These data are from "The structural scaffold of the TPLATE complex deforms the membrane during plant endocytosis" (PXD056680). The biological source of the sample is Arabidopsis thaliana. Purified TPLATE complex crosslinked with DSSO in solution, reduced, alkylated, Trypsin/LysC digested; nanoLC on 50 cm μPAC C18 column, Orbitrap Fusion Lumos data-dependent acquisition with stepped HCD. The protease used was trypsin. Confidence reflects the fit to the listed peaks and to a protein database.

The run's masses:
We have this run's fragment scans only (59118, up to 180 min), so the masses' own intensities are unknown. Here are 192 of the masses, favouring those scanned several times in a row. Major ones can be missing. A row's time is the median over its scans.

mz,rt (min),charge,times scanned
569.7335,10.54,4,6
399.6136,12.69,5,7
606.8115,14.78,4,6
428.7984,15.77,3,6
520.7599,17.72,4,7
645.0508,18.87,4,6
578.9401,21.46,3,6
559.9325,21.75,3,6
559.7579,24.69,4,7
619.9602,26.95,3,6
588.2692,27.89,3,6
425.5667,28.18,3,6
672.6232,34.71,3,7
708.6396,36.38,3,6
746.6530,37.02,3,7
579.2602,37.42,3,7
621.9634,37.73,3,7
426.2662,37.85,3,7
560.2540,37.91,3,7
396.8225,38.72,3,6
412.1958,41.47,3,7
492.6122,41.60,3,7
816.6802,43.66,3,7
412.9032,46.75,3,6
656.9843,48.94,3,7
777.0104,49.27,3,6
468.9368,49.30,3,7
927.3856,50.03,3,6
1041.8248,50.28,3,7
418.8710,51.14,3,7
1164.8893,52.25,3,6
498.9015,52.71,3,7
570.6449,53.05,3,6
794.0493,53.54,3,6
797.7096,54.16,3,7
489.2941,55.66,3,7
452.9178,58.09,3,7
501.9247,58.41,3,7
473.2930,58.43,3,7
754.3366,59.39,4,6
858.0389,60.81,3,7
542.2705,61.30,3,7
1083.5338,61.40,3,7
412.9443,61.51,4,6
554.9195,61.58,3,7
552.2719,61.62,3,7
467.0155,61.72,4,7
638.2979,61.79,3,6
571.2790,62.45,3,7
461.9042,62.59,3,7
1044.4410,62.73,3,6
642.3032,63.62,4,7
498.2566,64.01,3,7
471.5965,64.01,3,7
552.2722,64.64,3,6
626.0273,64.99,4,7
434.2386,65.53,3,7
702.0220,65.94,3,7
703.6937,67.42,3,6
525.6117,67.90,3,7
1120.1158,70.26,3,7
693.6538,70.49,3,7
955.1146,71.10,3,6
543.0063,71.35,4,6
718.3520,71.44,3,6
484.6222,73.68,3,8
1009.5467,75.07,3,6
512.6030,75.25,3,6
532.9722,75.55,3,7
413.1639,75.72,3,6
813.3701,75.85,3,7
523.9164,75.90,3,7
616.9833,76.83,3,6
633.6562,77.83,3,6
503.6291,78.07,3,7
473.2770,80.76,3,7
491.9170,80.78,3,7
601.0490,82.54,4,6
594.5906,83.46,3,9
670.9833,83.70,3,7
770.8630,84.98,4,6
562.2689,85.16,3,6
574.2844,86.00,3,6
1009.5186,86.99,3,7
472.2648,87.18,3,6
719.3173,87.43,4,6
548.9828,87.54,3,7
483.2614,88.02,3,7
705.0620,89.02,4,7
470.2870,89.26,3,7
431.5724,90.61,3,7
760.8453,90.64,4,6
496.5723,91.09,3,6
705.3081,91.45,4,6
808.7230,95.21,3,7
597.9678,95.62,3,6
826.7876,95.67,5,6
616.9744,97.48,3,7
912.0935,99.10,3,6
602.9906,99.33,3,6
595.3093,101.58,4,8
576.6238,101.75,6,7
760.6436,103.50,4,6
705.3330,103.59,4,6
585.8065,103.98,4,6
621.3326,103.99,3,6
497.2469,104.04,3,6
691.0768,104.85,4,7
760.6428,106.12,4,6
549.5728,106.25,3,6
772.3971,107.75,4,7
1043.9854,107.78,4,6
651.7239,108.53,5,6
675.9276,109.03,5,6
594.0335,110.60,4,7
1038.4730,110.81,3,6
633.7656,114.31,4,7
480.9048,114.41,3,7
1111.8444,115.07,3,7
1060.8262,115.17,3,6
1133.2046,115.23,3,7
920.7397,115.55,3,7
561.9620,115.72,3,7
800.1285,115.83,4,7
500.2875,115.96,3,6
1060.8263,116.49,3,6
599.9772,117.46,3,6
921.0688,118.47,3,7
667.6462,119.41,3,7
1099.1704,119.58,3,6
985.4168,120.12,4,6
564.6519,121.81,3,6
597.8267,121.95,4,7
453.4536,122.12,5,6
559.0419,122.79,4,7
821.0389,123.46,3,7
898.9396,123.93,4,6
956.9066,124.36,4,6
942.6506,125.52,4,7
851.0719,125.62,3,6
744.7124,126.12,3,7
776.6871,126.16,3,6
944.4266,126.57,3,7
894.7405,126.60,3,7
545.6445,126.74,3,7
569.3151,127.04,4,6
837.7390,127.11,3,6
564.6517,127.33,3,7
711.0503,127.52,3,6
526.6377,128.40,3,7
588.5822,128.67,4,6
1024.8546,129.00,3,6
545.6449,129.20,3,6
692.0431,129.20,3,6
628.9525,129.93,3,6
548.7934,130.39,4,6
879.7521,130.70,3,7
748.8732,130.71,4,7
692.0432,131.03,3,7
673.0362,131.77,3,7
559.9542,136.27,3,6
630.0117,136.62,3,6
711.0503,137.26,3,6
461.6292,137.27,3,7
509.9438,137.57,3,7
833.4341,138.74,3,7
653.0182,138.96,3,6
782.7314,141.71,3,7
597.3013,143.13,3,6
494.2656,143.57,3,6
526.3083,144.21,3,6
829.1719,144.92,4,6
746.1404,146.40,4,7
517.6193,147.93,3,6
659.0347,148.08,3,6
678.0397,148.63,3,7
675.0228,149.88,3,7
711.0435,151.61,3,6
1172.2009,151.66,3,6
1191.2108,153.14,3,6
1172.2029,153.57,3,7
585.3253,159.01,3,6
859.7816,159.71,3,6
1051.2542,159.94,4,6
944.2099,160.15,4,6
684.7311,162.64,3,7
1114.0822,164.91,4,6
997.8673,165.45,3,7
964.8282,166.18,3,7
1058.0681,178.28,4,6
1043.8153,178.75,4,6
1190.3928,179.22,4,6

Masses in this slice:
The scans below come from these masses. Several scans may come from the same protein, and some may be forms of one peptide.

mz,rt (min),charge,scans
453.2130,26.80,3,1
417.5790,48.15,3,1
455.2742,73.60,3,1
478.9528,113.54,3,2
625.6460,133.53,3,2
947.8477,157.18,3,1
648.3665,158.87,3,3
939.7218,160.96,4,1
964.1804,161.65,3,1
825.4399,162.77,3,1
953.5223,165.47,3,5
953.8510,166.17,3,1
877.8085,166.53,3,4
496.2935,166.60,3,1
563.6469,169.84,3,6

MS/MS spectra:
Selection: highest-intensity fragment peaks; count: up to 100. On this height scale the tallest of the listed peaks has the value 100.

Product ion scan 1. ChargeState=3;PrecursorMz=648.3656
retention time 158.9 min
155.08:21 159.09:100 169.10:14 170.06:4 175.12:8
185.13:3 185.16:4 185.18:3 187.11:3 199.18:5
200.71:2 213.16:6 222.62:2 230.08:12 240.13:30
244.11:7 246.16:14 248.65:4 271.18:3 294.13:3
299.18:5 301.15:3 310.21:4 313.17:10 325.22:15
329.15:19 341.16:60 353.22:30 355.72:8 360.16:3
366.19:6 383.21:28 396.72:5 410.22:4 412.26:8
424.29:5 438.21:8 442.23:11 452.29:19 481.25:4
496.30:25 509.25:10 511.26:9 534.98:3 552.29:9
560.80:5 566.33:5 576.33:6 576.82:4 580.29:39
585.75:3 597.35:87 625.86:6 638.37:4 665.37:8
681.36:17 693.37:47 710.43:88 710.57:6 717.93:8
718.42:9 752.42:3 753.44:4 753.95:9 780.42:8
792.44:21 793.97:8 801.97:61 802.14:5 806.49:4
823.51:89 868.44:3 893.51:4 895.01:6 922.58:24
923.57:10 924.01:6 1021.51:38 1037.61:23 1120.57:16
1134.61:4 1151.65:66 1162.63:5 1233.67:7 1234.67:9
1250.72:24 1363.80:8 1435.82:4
Labelled peaks:
159.09 Imm-W
823.51 y7
710.43 y6
597.35 y5
1151.65 y10
801.97 y15²⁺
341.16 b3
693.37 b7
580.29 b6
1021.51 b10
353.22 internal PAAL
240.13 internal PAA
383.21 y3
496.30 y4
1250.72 y11
922.58 y8
1037.61 y9
155.08 b2
792.44 b8
452.29 internal PAALV
329.15 internal VND
1120.57 b11
246.16 y2
169.10 internal PA
230.08 internal ND
442.23 internal LVND
509.25 b5
313.17 a3
1234.67 b12 M+1
552.29 a6
718.42 y13²⁺ M+1
438.21 b4
355.72 y6²⁺
665.37 a7
412.26 y7²⁺
1363.80 y12
175.12 y1
717.93 y13²⁺
1233.67 b12
244.11 internal GW
366.19 y3-NH3
213.16 internal LV
576.33 y10²⁺
895.01 y16²⁺
625.86 y11²⁺
299.18 y5²⁺
566.33 internal PAALVN
185.16 internal LV-CO
806.49 y7-NH3
753.44 y14²⁺
248.65 y4²⁺
410.22 a4
185.13 internal AL
534.98 y15³⁺
Leading candidate: PGWPAALVNDVLLTLHAR
Estimated probability: 99%

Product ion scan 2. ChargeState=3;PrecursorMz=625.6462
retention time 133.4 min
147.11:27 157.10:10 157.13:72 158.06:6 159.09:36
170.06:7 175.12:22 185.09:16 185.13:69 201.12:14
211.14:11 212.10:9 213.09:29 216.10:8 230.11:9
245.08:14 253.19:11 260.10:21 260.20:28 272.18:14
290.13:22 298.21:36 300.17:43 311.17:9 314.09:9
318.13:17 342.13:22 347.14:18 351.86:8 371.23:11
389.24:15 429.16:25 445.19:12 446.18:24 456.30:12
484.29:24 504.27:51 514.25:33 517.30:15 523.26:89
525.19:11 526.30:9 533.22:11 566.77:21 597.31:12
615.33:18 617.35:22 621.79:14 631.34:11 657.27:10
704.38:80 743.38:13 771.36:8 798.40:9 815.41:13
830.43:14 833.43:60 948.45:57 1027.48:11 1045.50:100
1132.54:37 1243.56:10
Labelled peaks:
1045.50 y9
523.26 y9²⁺
704.38 y6
157.13 a2
185.13 b2
833.43 y7
948.45 y8
504.27 y4
300.17 y5-H2O²⁺
1132.54 y10
159.09 Imm-W
298.21 b3
514.25 y9-H2O²⁺
213.09 internal PD
260.20 y2
147.11 y1
429.16 internal SPDE
484.29 b4
446.18 internal WMQ
617.35 y5
342.13 internal PDE
290.13 internal WM-CO
566.77 y10²⁺
260.10 internal MQ
615.33 b5
347.14 internal MQS
318.13 internal WM
185.09 internal SP
389.24 y3
201.12 internal SL
245.08 internal DE
621.79 y11-H2O²⁺
830.43 b7
815.41 y7-H2O
456.30 a4
445.19 internal DESL
371.23 y3-H2O
533.22 internal WMQS
1027.48 y9-H2O
657.27 internal PDESLD
1243.56 y11-NH3
157.10 internal SP-CO
Leading candidate: ALIWMQSPDESLDELK
Estimated probability: 99%

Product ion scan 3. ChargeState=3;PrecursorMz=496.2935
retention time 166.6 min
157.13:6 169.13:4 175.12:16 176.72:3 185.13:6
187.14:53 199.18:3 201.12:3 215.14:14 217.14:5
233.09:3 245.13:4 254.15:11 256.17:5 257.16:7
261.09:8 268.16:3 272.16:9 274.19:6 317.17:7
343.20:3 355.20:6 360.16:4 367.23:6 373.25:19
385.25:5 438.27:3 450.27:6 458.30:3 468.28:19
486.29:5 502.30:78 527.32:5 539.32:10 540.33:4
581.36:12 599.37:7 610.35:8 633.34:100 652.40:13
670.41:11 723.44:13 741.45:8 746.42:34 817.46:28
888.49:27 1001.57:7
Labelled peaks:
633.34 y5
502.30 y4
187.14 a2
746.42 y6
817.46 y7
888.49 y8
373.25 y3
468.28 b5-H2O
175.12 y1
215.14 b2
652.40 b7-H2O
723.44 b8-H2O
581.36 b6-H2O
670.41 b7
254.15 internal IAS-H2O
272.16 internal IAS
261.09 internal ME
741.45 b8
599.37 b6
257.16 y2-NH3
1001.57 y9
317.17 y5²⁺
185.13 internal IA
355.20 b4-H2O
274.19 y2
157.13 internal IA-CO
256.17 internal LAA
217.14 internal LM-CO
486.29 b5
245.13 internal LM
360.16 internal MEV
201.12 internal SL
268.16 b3-H2O
233.09 internal ME-CO
Leading candidate: TIASLLAALMEVVR
Estimated probability: 99%

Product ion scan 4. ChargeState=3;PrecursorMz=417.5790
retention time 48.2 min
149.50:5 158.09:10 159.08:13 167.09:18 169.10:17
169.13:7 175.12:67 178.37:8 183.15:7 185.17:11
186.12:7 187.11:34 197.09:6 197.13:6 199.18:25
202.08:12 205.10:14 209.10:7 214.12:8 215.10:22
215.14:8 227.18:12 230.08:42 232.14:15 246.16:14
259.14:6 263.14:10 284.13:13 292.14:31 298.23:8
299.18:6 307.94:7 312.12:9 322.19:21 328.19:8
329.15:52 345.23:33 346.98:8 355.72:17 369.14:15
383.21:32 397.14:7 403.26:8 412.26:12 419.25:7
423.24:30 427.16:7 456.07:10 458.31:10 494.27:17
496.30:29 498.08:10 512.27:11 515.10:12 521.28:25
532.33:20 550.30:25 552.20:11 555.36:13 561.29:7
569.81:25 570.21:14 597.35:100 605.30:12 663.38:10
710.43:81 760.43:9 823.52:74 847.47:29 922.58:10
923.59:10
Against scan 1, this peptide measures about 692.36 Da lighter. The peaks in common include scan 1's y4, y5, y5²⁺, y6, y6²⁺, y7, y7²⁺ and y8. Shifted by that mass: scan 1's b10 to 329.15 (b3 here).
Labelled peaks:
597.35 y5
710.43 y6
823.52 y7
175.12 y1
329.15 b3
230.08 internal ND
187.11 internal DV-CO
383.21 y3
423.24 internal TLHA
496.30 y4
199.18 internal LL-CO
215.10 internal DV
322.19 internal LHA
355.72 y6²⁺
246.16 y2
202.08 internal ND-CO
227.18 internal LL
412.26 y7²⁺
923.59 y8 M+1
922.58 y8
158.09 y1-NH3
312.12 b3-NH3
328.19 internal DVL
403.26 y7-H2O²⁺
214.12 b2
215.14 internal LT
186.12 a2
209.10 internal HA
197.09 b2-NH3
299.18 y5²⁺
197.13 internal LT-H2O
Leading candidate: VNDVLLTLHAR
Estimated probability: 99%

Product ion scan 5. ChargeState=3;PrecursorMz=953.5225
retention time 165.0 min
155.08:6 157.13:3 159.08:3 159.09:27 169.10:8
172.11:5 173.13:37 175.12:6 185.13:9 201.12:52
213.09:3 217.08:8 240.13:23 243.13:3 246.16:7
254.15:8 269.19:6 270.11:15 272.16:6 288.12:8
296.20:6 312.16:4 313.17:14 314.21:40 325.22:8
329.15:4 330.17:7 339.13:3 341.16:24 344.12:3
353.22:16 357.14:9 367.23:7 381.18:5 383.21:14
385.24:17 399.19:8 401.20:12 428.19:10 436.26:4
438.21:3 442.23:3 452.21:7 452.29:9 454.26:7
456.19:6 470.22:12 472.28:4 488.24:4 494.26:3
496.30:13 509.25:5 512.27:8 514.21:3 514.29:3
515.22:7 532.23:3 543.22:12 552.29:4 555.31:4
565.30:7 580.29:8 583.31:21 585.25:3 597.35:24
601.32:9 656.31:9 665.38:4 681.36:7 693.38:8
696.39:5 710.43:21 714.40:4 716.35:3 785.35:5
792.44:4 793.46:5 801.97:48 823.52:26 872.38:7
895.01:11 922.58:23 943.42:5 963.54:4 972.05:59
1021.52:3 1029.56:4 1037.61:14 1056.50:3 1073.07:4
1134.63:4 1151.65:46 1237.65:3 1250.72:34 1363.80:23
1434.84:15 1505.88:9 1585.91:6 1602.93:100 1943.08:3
Against scan 1, this peptide measures about 915.47 Da heavier. Recurring here: that scan's y7, y8, y9, y10, y11, y12, y15²⁺ and y16²⁺.
Labelled peaks:
1602.93 y15
972.05 y18²⁺
201.12 b2
801.97 y15²⁺
1151.65 y10
314.21 b3
173.13 a2
1250.72 y11
159.09 Imm-W
823.52 y7
597.35 y5
341.16 internal PGW
922.58 y8
1363.80 y12
240.13 internal PAA
583.31 b6-H2O
710.43 y6
385.24 b4
353.22 internal PAAL
270.11 internal DPG
1434.84 y13
383.21 y3
1037.61 y9
496.30 y4
401.20 internal IASE
895.01 y16²⁺
1505.88 y14
452.29 internal PAALV
357.14 internal SDPG
601.32 b6
185.13 internal IA
254.15 internal IAS-H2O
169.10 internal PA
580.29 internal PGWPAA
288.12 internal ASE
217.08 internal SE
246.16 y2
454.26 b5-H2O
330.17 internal SEL
367.23 b4-H2O
1585.91 y15-NH3
155.08 internal PG
272.16 internal IAS
456.19 internal DPGW
175.12 y1
296.20 b3-H2O
509.25 internal PGWPA
696.39 b7-H2O
793.46 y15-NH3²⁺
472.28 b5
312.16 internal SEL-H2O
714.40 b7
1073.07 y20²⁺
1134.63 y10-NH3
329.15 internal VND
1029.56 y19²⁺
963.54 y18-NH3²⁺
442.23 internal LVND
213.09 internal DP
157.13 internal IA-CO
1237.65 y23²⁺
159.08 internal AS
438.21 internal PGWP
1943.08 y18
243.13 internal EL
Leading candidate: SIIASELSDPGWPAALVNDVLLTLHAR
Estimated probability: 99%

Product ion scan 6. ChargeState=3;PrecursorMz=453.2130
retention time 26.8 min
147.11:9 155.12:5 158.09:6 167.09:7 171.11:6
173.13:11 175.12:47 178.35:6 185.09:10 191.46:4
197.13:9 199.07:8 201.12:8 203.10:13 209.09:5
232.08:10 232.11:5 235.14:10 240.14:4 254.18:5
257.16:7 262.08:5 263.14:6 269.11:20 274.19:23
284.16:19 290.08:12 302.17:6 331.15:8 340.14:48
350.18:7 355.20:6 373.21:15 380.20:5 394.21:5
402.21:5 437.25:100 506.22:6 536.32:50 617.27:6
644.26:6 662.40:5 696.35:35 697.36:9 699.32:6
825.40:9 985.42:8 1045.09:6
Labelled peaks:
437.25 y3
536.32 y4
175.12 y1
696.35 y5
274.19 y2
284.16 b3-H2O
373.21 b4
203.10 b2
290.08 internal C[Carbamidomethyl]E
173.13 internal TV-CO
185.09 b2-H2O
232.08 internal AC[Carbamidomethyl]
235.14 internal VY-CO
985.42 y7
201.12 internal TV
257.16 y2-NH3
263.14 internal VY
302.17 b3
355.20 b4-H2O
644.26 b6-H2O
158.09 y1-NH3
171.11 internal VA
262.08 internal C[Carbamidomethyl]E-CO
Leading candidate: TTVAC[Carbamidomethyl]EC[Carbamidomethyl]VYVR
Estimated probability: 99%

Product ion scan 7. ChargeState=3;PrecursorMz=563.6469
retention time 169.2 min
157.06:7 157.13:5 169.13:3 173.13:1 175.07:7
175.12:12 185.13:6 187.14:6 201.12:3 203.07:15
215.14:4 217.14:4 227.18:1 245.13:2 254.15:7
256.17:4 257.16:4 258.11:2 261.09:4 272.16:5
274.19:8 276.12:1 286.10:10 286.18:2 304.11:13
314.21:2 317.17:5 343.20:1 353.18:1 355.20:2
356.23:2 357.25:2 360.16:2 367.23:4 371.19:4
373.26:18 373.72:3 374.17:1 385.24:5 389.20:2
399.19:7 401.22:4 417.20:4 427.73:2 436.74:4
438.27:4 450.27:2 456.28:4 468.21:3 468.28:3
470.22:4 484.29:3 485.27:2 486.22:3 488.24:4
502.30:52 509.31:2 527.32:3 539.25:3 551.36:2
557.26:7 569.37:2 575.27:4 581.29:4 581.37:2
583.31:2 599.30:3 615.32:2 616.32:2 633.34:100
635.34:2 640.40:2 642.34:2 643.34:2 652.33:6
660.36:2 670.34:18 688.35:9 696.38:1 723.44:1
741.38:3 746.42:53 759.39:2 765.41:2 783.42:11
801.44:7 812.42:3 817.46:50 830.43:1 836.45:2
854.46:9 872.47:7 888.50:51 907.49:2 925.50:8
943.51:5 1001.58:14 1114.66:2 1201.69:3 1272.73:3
Against scan 3, this peptide measures about 202.06 Da heavier. The peaks in common include that scan's y3, y4, y5, y5²⁺, y6, y7, y8 and y9. Moved by the same mass: scan 3's b2 to 417.20 (b4 here), b5 to 688.35 (b7 here), b6 to 801.44 (b8 here), b7 to 872.47 (b9 here), b8 to 943.51 (b10 here).
Labelled peaks:
633.34 y5
746.42 y6
502.30 y4
888.50 y8
817.46 y7
670.34 b7-H2O
373.26 y3
203.07 b2
1001.58 y9
304.11 b3
175.12 y1
783.42 b8-H2O
286.10 b3-H2O
688.35 b7
854.46 b9-H2O
925.50 b10-H2O
274.19 y2
557.26 b6-H2O
175.07 a2
801.44 b8
872.47 b9
254.15 internal IAS-H2O
399.19 b4-H2O
187.14 internal TI-CO
185.13 internal IA
157.13 internal IA-CO
317.17 y5²⁺
385.24 internal IASL
943.51 b10
272.16 internal IAS
488.24 b5
575.27 b6
261.09 internal ME
217.14 internal LM-CO
470.22 b5-H2O
215.14 internal TI
256.17 internal LAA
417.20 b4
257.16 y2-NH3
373.72 y6²⁺
484.29 y4-H2O
1201.69 y11
201.12 internal SL
1272.73 y12
360.16 internal MEV
286.18 internal TIA
314.21 internal SLL
245.13 internal LM
1114.66 y10
616.32 y5-NH3
615.32 y5-H2O
389.20 a4
660.36 a7
485.27 y4-NH3
356.23 y3-NH3
173.13 internal SL-CO
276.12 a3
227.18 internal LL
374.17 internal LME
Leading candidate: SDTIASLLAALMEVVR
Estimated probability: 99%

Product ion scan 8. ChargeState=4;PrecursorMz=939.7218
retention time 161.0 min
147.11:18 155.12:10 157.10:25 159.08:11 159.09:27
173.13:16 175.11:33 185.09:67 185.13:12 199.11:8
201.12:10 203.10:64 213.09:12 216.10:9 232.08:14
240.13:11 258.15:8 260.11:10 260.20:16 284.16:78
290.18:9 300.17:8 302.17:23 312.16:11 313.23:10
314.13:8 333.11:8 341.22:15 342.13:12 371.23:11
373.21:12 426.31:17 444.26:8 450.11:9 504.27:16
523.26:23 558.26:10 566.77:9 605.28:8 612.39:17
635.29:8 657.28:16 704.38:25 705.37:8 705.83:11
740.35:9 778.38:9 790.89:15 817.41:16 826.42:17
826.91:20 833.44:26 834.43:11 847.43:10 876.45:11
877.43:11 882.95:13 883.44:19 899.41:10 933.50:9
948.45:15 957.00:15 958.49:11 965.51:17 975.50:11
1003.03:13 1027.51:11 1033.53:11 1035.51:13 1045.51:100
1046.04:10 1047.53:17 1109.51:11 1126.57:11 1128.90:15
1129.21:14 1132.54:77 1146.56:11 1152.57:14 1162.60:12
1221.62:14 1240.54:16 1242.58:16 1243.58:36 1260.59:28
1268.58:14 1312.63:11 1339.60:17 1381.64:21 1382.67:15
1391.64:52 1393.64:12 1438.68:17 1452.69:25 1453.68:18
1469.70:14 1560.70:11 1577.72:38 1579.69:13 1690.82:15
Compared with scan 2, this peptide measures about 1880.94 Da heavier. The peaks in common include that scan's y2, y4, y6, y8, y9, y9²⁺, y10 and y10²⁺.
Labelled peaks:
1045.51 y9
284.16 b3-H2O
1132.54 y10
185.09 b2-H2O
203.10 b2
1391.64 y12
1577.72 y13
1243.58 y11-NH3
175.11 a2
1260.59 y11
159.09 Imm-W
704.38 y6
523.26 y9²⁺
302.17 b3
147.11 y1
426.31 internal IKAL
1339.60 b11
504.27 y4
173.13 internal TV-CO
260.20 y2
1242.58 y11-H2O
948.45 y8
1690.82 y14
232.08 internal AC[Carbamidomethyl]
342.13 internal PDE
185.13 internal AL
373.21 b4
213.09 internal PD
1393.64 b12-NH3
1560.70 y13-NH3
1027.51 y9-H2O
371.23 y3-H2O
705.83 b12²⁺
1033.53 b18²⁺
877.43 b15²⁺
260.11 internal C[Carbamidomethyl]V
558.26 y10-NH3²⁺
313.23 internal IKA
201.12 internal TV
566.77 y10²⁺
216.10 internal QS
300.17 y5-H2O²⁺
Leading candidate: TTVAC[Carbamidomethyl]EC[Carbamidomethyl]VYVRAMVIKALIWMQSPDESLDELK
Estimated probability: 99%

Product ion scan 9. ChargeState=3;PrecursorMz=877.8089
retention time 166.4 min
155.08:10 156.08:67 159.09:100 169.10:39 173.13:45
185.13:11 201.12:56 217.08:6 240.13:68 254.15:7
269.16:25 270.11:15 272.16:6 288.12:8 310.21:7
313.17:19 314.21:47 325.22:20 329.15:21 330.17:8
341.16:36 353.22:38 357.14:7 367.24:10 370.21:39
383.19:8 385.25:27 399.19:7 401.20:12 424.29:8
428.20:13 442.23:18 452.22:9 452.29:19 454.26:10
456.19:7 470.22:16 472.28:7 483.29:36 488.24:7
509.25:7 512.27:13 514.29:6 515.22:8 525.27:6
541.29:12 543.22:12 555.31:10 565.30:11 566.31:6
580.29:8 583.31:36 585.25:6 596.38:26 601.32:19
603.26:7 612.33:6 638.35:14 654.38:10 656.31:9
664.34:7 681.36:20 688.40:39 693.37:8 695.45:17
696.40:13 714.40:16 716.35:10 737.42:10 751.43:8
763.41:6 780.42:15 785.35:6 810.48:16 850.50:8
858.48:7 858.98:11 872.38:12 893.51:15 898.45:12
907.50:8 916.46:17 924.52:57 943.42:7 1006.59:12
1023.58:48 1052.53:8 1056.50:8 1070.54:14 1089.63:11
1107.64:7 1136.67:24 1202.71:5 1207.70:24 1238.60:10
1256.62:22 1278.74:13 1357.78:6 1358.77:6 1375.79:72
Relative to scan 5, the neutral mass is about 227.14 Da lighter. Shared peaks include that scan's b2, b3, b4, b5, b6 and b7. Shifted by that mass: scan 5's y3 to 156.08 (y1 here), y4 to 269.16 (y2 here), y5 to 370.21 (y3 here), y6 to 483.29 (y4 here), y7 to 596.38 (y5 here).
Labelled peaks:
159.09 Imm-W
1375.79 y13
240.13 internal PAA
156.08 y1
924.52 y8
201.12 b2
1023.58 y9
314.21 b3
173.13 a2
169.10 internal PA
688.40 y13²⁺
370.21 y3
353.22 internal PAAL
583.31 b6-H2O
341.16 internal PGW
483.29 y4
385.25 b4
596.38 y5
269.16 y2
1136.67 y10
1207.70 y11
1256.62 b12
329.15 internal VND
601.32 b6
452.29 internal PAALV
442.23 internal LVND
695.45 y6
916.46 b9
714.40 b7
810.48 y7
270.11 internal DPG
1070.54 b11
1278.74 y12
696.40 b7-H2O
898.45 b9-H2O
401.20 internal IASE
185.13 internal IA
858.98 y16²⁺ M+1
454.26 b5-H2O
155.08 internal PG
367.24 b4-H2O
1238.60 b12-H2O
1052.53 b11-H2O
330.17 internal SEL
580.29 internal PGWPAA
288.12 internal ASE
907.50 y8-NH3
858.48 y16²⁺
456.19 internal DPGW
357.14 internal SDPG
254.15 internal IAS-H2O
472.28 b5
509.25 internal PGWPA
272.16 internal IAS
1358.77 y13-NH3
1357.78 y13-H2O
217.08 internal SE
Leading candidate: SIIASELSDPGWPAALVNDVLLTLH
Estimated probability: 99%

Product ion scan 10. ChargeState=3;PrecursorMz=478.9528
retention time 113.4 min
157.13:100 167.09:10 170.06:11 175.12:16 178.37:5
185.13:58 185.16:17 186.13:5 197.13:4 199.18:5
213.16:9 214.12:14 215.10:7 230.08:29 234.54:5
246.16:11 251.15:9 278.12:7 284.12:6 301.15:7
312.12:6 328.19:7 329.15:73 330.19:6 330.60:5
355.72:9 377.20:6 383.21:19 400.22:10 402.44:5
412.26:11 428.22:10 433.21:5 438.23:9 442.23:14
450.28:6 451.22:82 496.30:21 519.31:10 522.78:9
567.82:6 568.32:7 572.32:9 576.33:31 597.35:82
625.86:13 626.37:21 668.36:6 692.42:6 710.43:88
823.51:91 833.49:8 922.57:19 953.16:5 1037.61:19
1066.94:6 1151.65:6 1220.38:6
Against scan 4, this peptide measures about 184.12 Da heavier. Shared peaks include scan 4's y3, y4, y5, y6, y6²⁺, y7, y7²⁺ and y8.
Labelled peaks:
157.13 a2
823.51 y7
710.43 y6
597.35 y5
329.15 internal VND
185.13 b2
576.33 y10²⁺
230.08 internal ND
496.30 y4
383.21 y3
1037.61 y9
922.57 y8
185.16 internal LV-CO
175.12 y1
442.23 internal LVND
214.12 internal VN
625.86 y11²⁺
246.16 y2
412.26 y7²⁺
428.22 internal VNDV
519.31 y9²⁺
355.72 y6²⁺
251.15 internal LH
213.16 internal LV
568.32 y10-NH3²⁺ M+1
215.10 internal DV
328.19 internal DVL
692.42 y6-H2O
567.82 y10-NH3²⁺
1151.65 y10
Leading candidate: ALVNDVLLTLHAR
Estimated probability: 99%

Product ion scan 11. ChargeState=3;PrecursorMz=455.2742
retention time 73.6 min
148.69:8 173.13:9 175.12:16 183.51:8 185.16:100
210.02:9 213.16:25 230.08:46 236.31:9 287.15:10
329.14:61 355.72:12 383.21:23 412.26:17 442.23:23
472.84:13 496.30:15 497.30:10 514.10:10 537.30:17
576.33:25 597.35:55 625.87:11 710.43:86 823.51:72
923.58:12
Relative to scan 10, this peptide measures about 71.04 Da lighter. Shared peaks include that scan's y4, y5, y6, y6²⁺, y7, y7²⁺, y10²⁺ and y11²⁺.
Labelled peaks:
185.16 a2
710.43 y6
823.51 y7
329.14 internal VND
597.35 y5
230.08 internal ND
213.16 b2
576.33 y10²⁺
383.21 y3
442.23 b4
412.26 y7²⁺
175.12 y1
496.30 y4
355.72 y6²⁺
625.87 y11²⁺
Leading candidate: LVNDVLLTLHAR
Estimated probability: 99%

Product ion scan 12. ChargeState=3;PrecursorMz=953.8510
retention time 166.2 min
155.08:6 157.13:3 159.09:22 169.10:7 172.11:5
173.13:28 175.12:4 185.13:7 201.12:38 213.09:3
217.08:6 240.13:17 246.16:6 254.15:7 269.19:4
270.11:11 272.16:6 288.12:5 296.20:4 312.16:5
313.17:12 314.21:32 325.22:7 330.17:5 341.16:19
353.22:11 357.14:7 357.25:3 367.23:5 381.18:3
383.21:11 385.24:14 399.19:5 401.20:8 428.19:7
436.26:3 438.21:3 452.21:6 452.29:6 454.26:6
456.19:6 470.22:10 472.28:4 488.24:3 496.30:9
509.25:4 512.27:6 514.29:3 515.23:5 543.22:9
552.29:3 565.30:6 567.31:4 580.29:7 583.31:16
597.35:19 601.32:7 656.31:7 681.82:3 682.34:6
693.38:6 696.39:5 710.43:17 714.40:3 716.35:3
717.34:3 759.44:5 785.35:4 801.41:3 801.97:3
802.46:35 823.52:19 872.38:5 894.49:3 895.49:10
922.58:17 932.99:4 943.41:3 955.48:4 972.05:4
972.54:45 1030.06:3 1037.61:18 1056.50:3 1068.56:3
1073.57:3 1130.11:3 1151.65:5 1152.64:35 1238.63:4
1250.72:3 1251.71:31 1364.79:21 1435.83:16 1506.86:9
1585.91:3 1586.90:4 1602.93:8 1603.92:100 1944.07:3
Against scan 5, the neutral mass is about 0.99 Da heavier. The peaks in common include scan 5's y2, y3, y4, y5, y6, y7, y8 and y9. Shifted by that mass: scan 5's y10 to 1152.64, y11 to 1251.71, y12 to 1364.79, y13 to 1435.83, y14 to 1506.86.
Labelled peaks:
1603.92 y15
972.54 y18²⁺
201.12 b2
802.46 y15²⁺
1152.64 y10
314.21 b3
1251.71 y11
173.13 a2
159.09 Imm-W
1364.79 y12
597.35 y5
341.16 internal PGW
823.52 y7
1037.61 y9
240.13 internal PAA
922.58 y8
710.43 y6
583.31 b6-H2O
1435.83 y13
385.24 b4
353.22 internal PAAL
383.21 y3
270.11 internal DPG
895.49 y16²⁺
1506.86 y14
496.30 y4
401.20 internal IASE
580.29 internal PGWPAA
357.14 internal SDPG
601.32 b6
169.10 internal PA
254.15 internal IAS-H2O
185.13 internal IA
217.08 internal SE
452.29 internal PAALV
272.16 internal IAS
456.19 internal DPGW
454.26 b5-H2O
246.16 y2
155.08 internal PG
312.16 internal SEL-H2O
288.12 internal ASE
367.23 b4-H2O
330.17 internal SEL
696.39 b7-H2O
175.12 y1
296.20 b3-H2O
509.25 internal PGWPA
567.31 internal PAALVN[Deamidated]
472.28 b5
1586.90 y15-NH3
1073.57 y20²⁺
438.21 internal PGWP
1585.91 y15-H2O
714.40 b7
213.09 internal DP
357.25 a4
1944.07 y18
157.13 internal IA-CO
1030.06 y19²⁺
1130.11 y21²⁺
Leading candidate: SIIASELSDPGWPAALVN[Deamidated]DVLLTLHAR
Estimated probability: 99%

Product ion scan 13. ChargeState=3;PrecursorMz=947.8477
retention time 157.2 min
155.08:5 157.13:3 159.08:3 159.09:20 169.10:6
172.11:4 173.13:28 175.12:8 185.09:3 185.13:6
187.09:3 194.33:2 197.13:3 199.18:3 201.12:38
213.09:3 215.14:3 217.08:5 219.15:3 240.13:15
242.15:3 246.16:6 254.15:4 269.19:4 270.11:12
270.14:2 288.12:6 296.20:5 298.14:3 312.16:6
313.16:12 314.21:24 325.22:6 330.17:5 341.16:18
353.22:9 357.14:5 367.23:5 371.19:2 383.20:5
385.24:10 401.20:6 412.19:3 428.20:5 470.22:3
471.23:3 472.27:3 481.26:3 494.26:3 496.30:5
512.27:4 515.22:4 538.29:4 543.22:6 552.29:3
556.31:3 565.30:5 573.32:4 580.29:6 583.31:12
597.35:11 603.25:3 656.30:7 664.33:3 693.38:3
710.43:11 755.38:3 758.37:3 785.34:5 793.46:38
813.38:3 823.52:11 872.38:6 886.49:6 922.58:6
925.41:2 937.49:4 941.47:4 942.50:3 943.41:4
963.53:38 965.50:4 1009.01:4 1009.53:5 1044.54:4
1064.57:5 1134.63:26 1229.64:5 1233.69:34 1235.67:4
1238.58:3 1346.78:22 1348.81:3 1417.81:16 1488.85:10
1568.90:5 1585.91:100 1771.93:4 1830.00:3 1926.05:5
Compared with scan 5, the neutral mass is about 17.02 Da lighter. The peaks in common include that scan's b4, y1, y2, y4, y5, y6, y7 and y8. Moved by the same mass: scan 5's y10 to 1134.63, y11 to 1233.69, y12 to 1346.78, y13 to 1417.81, y14 to 1488.85.
Labelled peaks:
1585.91 y15
793.46 y15²⁺
201.12 b2
963.53 y18²⁺
1233.69 y11
173.13 a2
1134.63 y10
314.21 b3
1346.78 y12
159.09 Imm-W
341.16 internal PGW
1417.81 y13
240.13 internal PAA
270.11 internal DPG
583.31 b6-H2O
597.35 y5
710.43 y6
823.52 y7
1488.85 y14
385.24 b4
353.22 internal PAAL
175.12 y1
169.10 internal PA
312.16 internal SEL-H2O
288.12 internal ASE
580.29 internal PGWPAA
922.58 y8
401.20 internal IASE
886.49 y16²⁺
185.13 internal IA
246.16 y2
330.17 internal SEL
155.08 internal PG
367.23 b4-H2O
1064.57 y20²⁺
496.30 y4
357.14 internal SDPG
296.20 b3-H2O
1926.05 y18
217.08 internal SE
215.14 internal LT
159.08 internal AS
157.13 internal IA-CO
213.09 internal DP
197.13 internal LT-H2O
185.09 internal DP-CO
Leading candidate: SIIASELSDPGWPAALVN[Ammonia-loss]DVLLTLHAR
Estimated probability: 75%

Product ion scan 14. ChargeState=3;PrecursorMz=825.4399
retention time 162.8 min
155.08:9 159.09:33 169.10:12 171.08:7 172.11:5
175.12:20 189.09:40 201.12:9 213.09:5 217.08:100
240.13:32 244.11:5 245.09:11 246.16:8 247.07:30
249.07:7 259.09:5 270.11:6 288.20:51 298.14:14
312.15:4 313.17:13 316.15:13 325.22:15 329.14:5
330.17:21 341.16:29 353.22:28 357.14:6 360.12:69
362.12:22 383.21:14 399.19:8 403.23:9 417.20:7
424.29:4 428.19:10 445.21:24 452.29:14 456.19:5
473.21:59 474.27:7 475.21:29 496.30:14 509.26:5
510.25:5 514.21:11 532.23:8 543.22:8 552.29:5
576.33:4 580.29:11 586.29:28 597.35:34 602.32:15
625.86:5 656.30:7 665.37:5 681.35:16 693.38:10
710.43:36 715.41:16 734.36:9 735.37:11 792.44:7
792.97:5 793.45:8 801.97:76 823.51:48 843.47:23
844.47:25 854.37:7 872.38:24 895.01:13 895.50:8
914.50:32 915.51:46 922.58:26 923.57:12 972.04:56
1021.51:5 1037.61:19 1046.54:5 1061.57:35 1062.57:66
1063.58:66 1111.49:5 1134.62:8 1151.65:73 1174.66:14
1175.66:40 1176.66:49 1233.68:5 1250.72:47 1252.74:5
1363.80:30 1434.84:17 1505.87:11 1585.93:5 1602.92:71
Compared with scan 5, the neutral mass is about 384.25 Da lighter. Recurring here: scan 5's y11, y12, y13, y14, y15, y15²⁺, y16²⁺ and y18²⁺.
Labelled peaks:
217.08 b2
801.97 y15²⁺
1151.65 y10
1602.92 y15
972.04 y18²⁺
823.51 y7
1250.72 y11
189.09 a2
710.43 y6
597.35 y5
159.09 Imm-W
240.13 internal PAA
914.50 y17-H2O²⁺
1363.80 y12
341.16 internal PGW
353.22 internal PAAL
922.58 y8
872.38 b8
330.17 b3
175.12 y1
1037.61 y9
1434.84 y13
496.30 y4
298.14 internal LSD-H2O
383.21 y3
452.29 internal PAALV
895.01 y16²⁺
316.15 internal LSD
169.10 internal PA
514.21 b5-H2O
1505.87 y14
201.12 internal LS
155.08 internal PG
793.45 y15-NH3²⁺
399.19 b4-H2O
532.23 b5
246.16 y2
1134.62 y10-NH3
854.37 b8-H2O
417.20 b4
270.11 internal DPG
357.14 internal SDPG
213.09 internal DP
329.14 internal VND
1111.49 b11
625.86 y11²⁺
456.19 internal DPGW
244.11 internal GW
312.15 b3-H2O
576.33 y10²⁺
Leading candidate: SELSDPGWPAALVNDVLLTLHAR
Estimated probability: 99%

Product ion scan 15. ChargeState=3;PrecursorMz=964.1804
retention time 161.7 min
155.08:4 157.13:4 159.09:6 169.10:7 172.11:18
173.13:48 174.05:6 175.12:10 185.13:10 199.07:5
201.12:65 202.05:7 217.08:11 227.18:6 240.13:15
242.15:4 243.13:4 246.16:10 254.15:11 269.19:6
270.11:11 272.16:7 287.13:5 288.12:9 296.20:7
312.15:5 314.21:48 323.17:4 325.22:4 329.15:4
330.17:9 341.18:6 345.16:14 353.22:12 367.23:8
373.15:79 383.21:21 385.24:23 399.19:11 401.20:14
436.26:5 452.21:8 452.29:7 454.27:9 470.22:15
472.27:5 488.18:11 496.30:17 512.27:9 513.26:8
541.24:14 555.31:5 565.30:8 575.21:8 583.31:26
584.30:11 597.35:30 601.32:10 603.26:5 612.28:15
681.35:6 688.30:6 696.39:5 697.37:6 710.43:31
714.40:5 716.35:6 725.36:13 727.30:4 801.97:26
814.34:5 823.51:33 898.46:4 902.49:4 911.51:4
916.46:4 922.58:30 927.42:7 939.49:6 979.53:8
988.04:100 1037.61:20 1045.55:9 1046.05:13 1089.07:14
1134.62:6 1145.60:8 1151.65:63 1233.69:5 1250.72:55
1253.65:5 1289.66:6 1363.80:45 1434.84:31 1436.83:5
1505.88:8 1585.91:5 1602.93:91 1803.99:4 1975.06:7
Against scan 5, the neutral mass is about 31.97 Da heavier. Recurring here: scan 5's y9, y10, y11, y12, y13, y14, y15 and y15²⁺. Moved by the same mass, divided by the ion's charge: that scan's y18 to 1975.06, y18²⁺ to 988.04, y19²⁺ to 1045.55, y20²⁺ to 1089.07, y23²⁺ to 1253.65.
Labelled peaks:
988.04 y18²⁺
1602.93 y15
373.15 internal PGW[Dioxidation]
201.12 b2
1151.65 y10
1250.72 y11
314.21 b3
173.13 a2
1363.80 y12
823.51 y7
1434.84 y13
710.43 y6
922.58 y8
597.35 y5
801.97 y15²⁺
583.31 b6-H2O
385.24 b4
383.21 y3
1037.61 y9
496.30 y4
240.13 internal PAA
612.28 internal PGW[Dioxidation]PAA
541.24 internal PGW[Dioxidation]PA
401.20 internal IASE
1089.07 y20²⁺
1046.05 y19²⁺ M+1
353.22 internal PAAL
488.18 internal DPGW[Dioxidation]
217.08 internal SE
270.11 internal DPG
254.15 internal IAS-H2O
175.12 y1
601.32 b6
185.13 internal IA
246.16 y2
1045.55 y19²⁺
288.12 internal ASE
330.17 internal SEL
454.27 b5-H2O
1505.88 y14
979.53 y18-NH3²⁺
1145.60 y21²⁺
367.23 b4-H2O
452.29 internal PAALV
272.16 internal IAS
1975.06 y18
296.20 b3-H2O
169.10 internal PA
1134.62 y10-NH3
159.09 Imm-W
227.18 internal II
472.27 b5
1253.65 y23²⁺
1585.91 y15-NH3
1233.69 y11-NH3
714.40 b7
312.15 internal SEL-H2O
696.39 b7-H2O
199.07 internal SE-H2O
329.15 internal VND
902.49 y16-NH3²⁺
243.13 internal EL
916.46 b9
898.46 b9-H2O
155.08 internal PG
1803.99 y16-NH3
157.13 internal IA-CO
Leading candidate: SIIASELSDPGW[Dioxidation]PAALVNDVLLTLHAR
Estimated probability: 85%

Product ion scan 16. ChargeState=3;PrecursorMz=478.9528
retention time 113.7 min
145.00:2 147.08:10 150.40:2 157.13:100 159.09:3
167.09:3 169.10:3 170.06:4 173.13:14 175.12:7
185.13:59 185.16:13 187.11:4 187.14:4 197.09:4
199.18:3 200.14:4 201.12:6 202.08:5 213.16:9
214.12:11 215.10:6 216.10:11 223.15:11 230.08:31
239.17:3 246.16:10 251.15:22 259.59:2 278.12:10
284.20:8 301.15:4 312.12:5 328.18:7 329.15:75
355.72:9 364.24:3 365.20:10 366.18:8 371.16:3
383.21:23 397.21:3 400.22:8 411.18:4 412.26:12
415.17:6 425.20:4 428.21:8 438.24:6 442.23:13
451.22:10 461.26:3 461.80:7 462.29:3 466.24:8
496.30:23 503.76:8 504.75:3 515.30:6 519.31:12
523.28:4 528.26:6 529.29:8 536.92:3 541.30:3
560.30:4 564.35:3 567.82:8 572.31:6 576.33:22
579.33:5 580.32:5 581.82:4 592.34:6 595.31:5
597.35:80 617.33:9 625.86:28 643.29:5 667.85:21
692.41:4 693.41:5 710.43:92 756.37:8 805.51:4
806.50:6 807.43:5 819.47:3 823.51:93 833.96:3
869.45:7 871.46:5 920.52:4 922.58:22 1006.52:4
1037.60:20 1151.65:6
Same precursor as scan 10 and at about the same time. The peaks in common include scan 10's y7, y7²⁺, y8, y9, y9²⁺, y10, y10²⁺ and y11²⁺.
Labelled peaks:
157.13 a2
823.51 y7
710.43 y6
597.35 y5
329.15 internal VND
185.13 b2
230.08 internal ND
625.86 y11²⁺
496.30 y4
383.21 y3
576.33 y10²⁺
251.15 internal LH
922.58 y8
1037.60 y9
185.16 internal LV-CO
442.23 internal LVND
519.31 y9²⁺
412.26 y7²⁺
214.12 internal VN
223.15 internal LH-CO
246.16 y2
213.16 internal LV
355.72 y6²⁺
567.82 y10-NH3²⁺
284.20 b3
428.21 internal VNDV
175.12 y1
461.80 y8²⁺
328.18 internal DVL
215.10 internal DV
1151.65 y10
579.33 y5-H2O
580.32 y5-NH3
693.41 y6-NH3
595.31 b6-NH3
202.08 internal ND-CO
692.41 y6-H2O
187.11 internal DV-CO
Leading candidate: ALVNDVLLTLHAR
Estimated probability: 99%

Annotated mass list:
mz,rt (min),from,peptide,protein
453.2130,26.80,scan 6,TTVAC[Carbamidomethyl]EC[Carbamidomethyl]VYVR,SH3 domain-containing protein (A0A178VS05)
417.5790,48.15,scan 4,VNDVLLTLHAR,SH3 domain-containing protein (A0A178VS05)
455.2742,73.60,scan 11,LVNDVLLTLHAR,SH3 domain-containing protein (A0A178VS05)
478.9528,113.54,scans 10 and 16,ALVNDVLLTLHAR,SH3 domain-containing protein (A0A178VS05)
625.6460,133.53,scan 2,ALIWMQSPDESLDELK,SH3 domain-containing protein (A0A178VS05)
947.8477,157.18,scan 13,SIIASELSDPGWPAALVN[Ammonia-loss]DVLLTLHAR (uncertain),"SH3 domain-containing protein (A0A178VS05), if the peptide is right"
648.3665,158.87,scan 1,PGWPAALVNDVLLTLHAR,SH3 domain-containing protein (A0A178VS05)
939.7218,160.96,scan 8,TTVAC[Carbamidomethyl]EC[Carbamidomethyl]VYVRAMVIKALIWMQSPDESLDELK,SH3 domain-containing protein (A0A178VS05)
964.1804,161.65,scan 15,SIIASELSDPGW[Dioxidation]PAALVNDVLLTLHAR,SH3 domain-containing protein (A0A178VS05)
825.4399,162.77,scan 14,SELSDPGWPAALVNDVLLTLHAR,SH3 domain-containing protein (A0A178VS05)
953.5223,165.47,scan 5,SIIASELSDPGWPAALVNDVLLTLHAR,SH3 domain-containing protein (A0A178VS05)
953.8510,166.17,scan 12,SIIASELSDPGWPAALVN[Deamidated]DVLLTLHAR,SH3 domain-containing protein (A0A178VS05)
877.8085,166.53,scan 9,SIIASELSDPGWPAALVNDVLLTLH,SH3 domain-containing protein (A0A178VS05)
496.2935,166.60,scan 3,TIASLLAALMEVVR,SH3 domain-containing protein (A0A178VS05)
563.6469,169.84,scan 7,SDTIASLLAALMEVVR,SH3 domain-containing protein (A0A178VS05)

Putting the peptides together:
- Scans 1, 2, 3, 4, 5, 6, 7, 8, 9, 10, 11, 12, 14, 15 and 16: 12 peptides of SH3 domain-containing protein (AXX17_At2g06100, A0A178VS05). These scans cover residues 549-623 of its 1196 residues. Scan 13 may belong here too.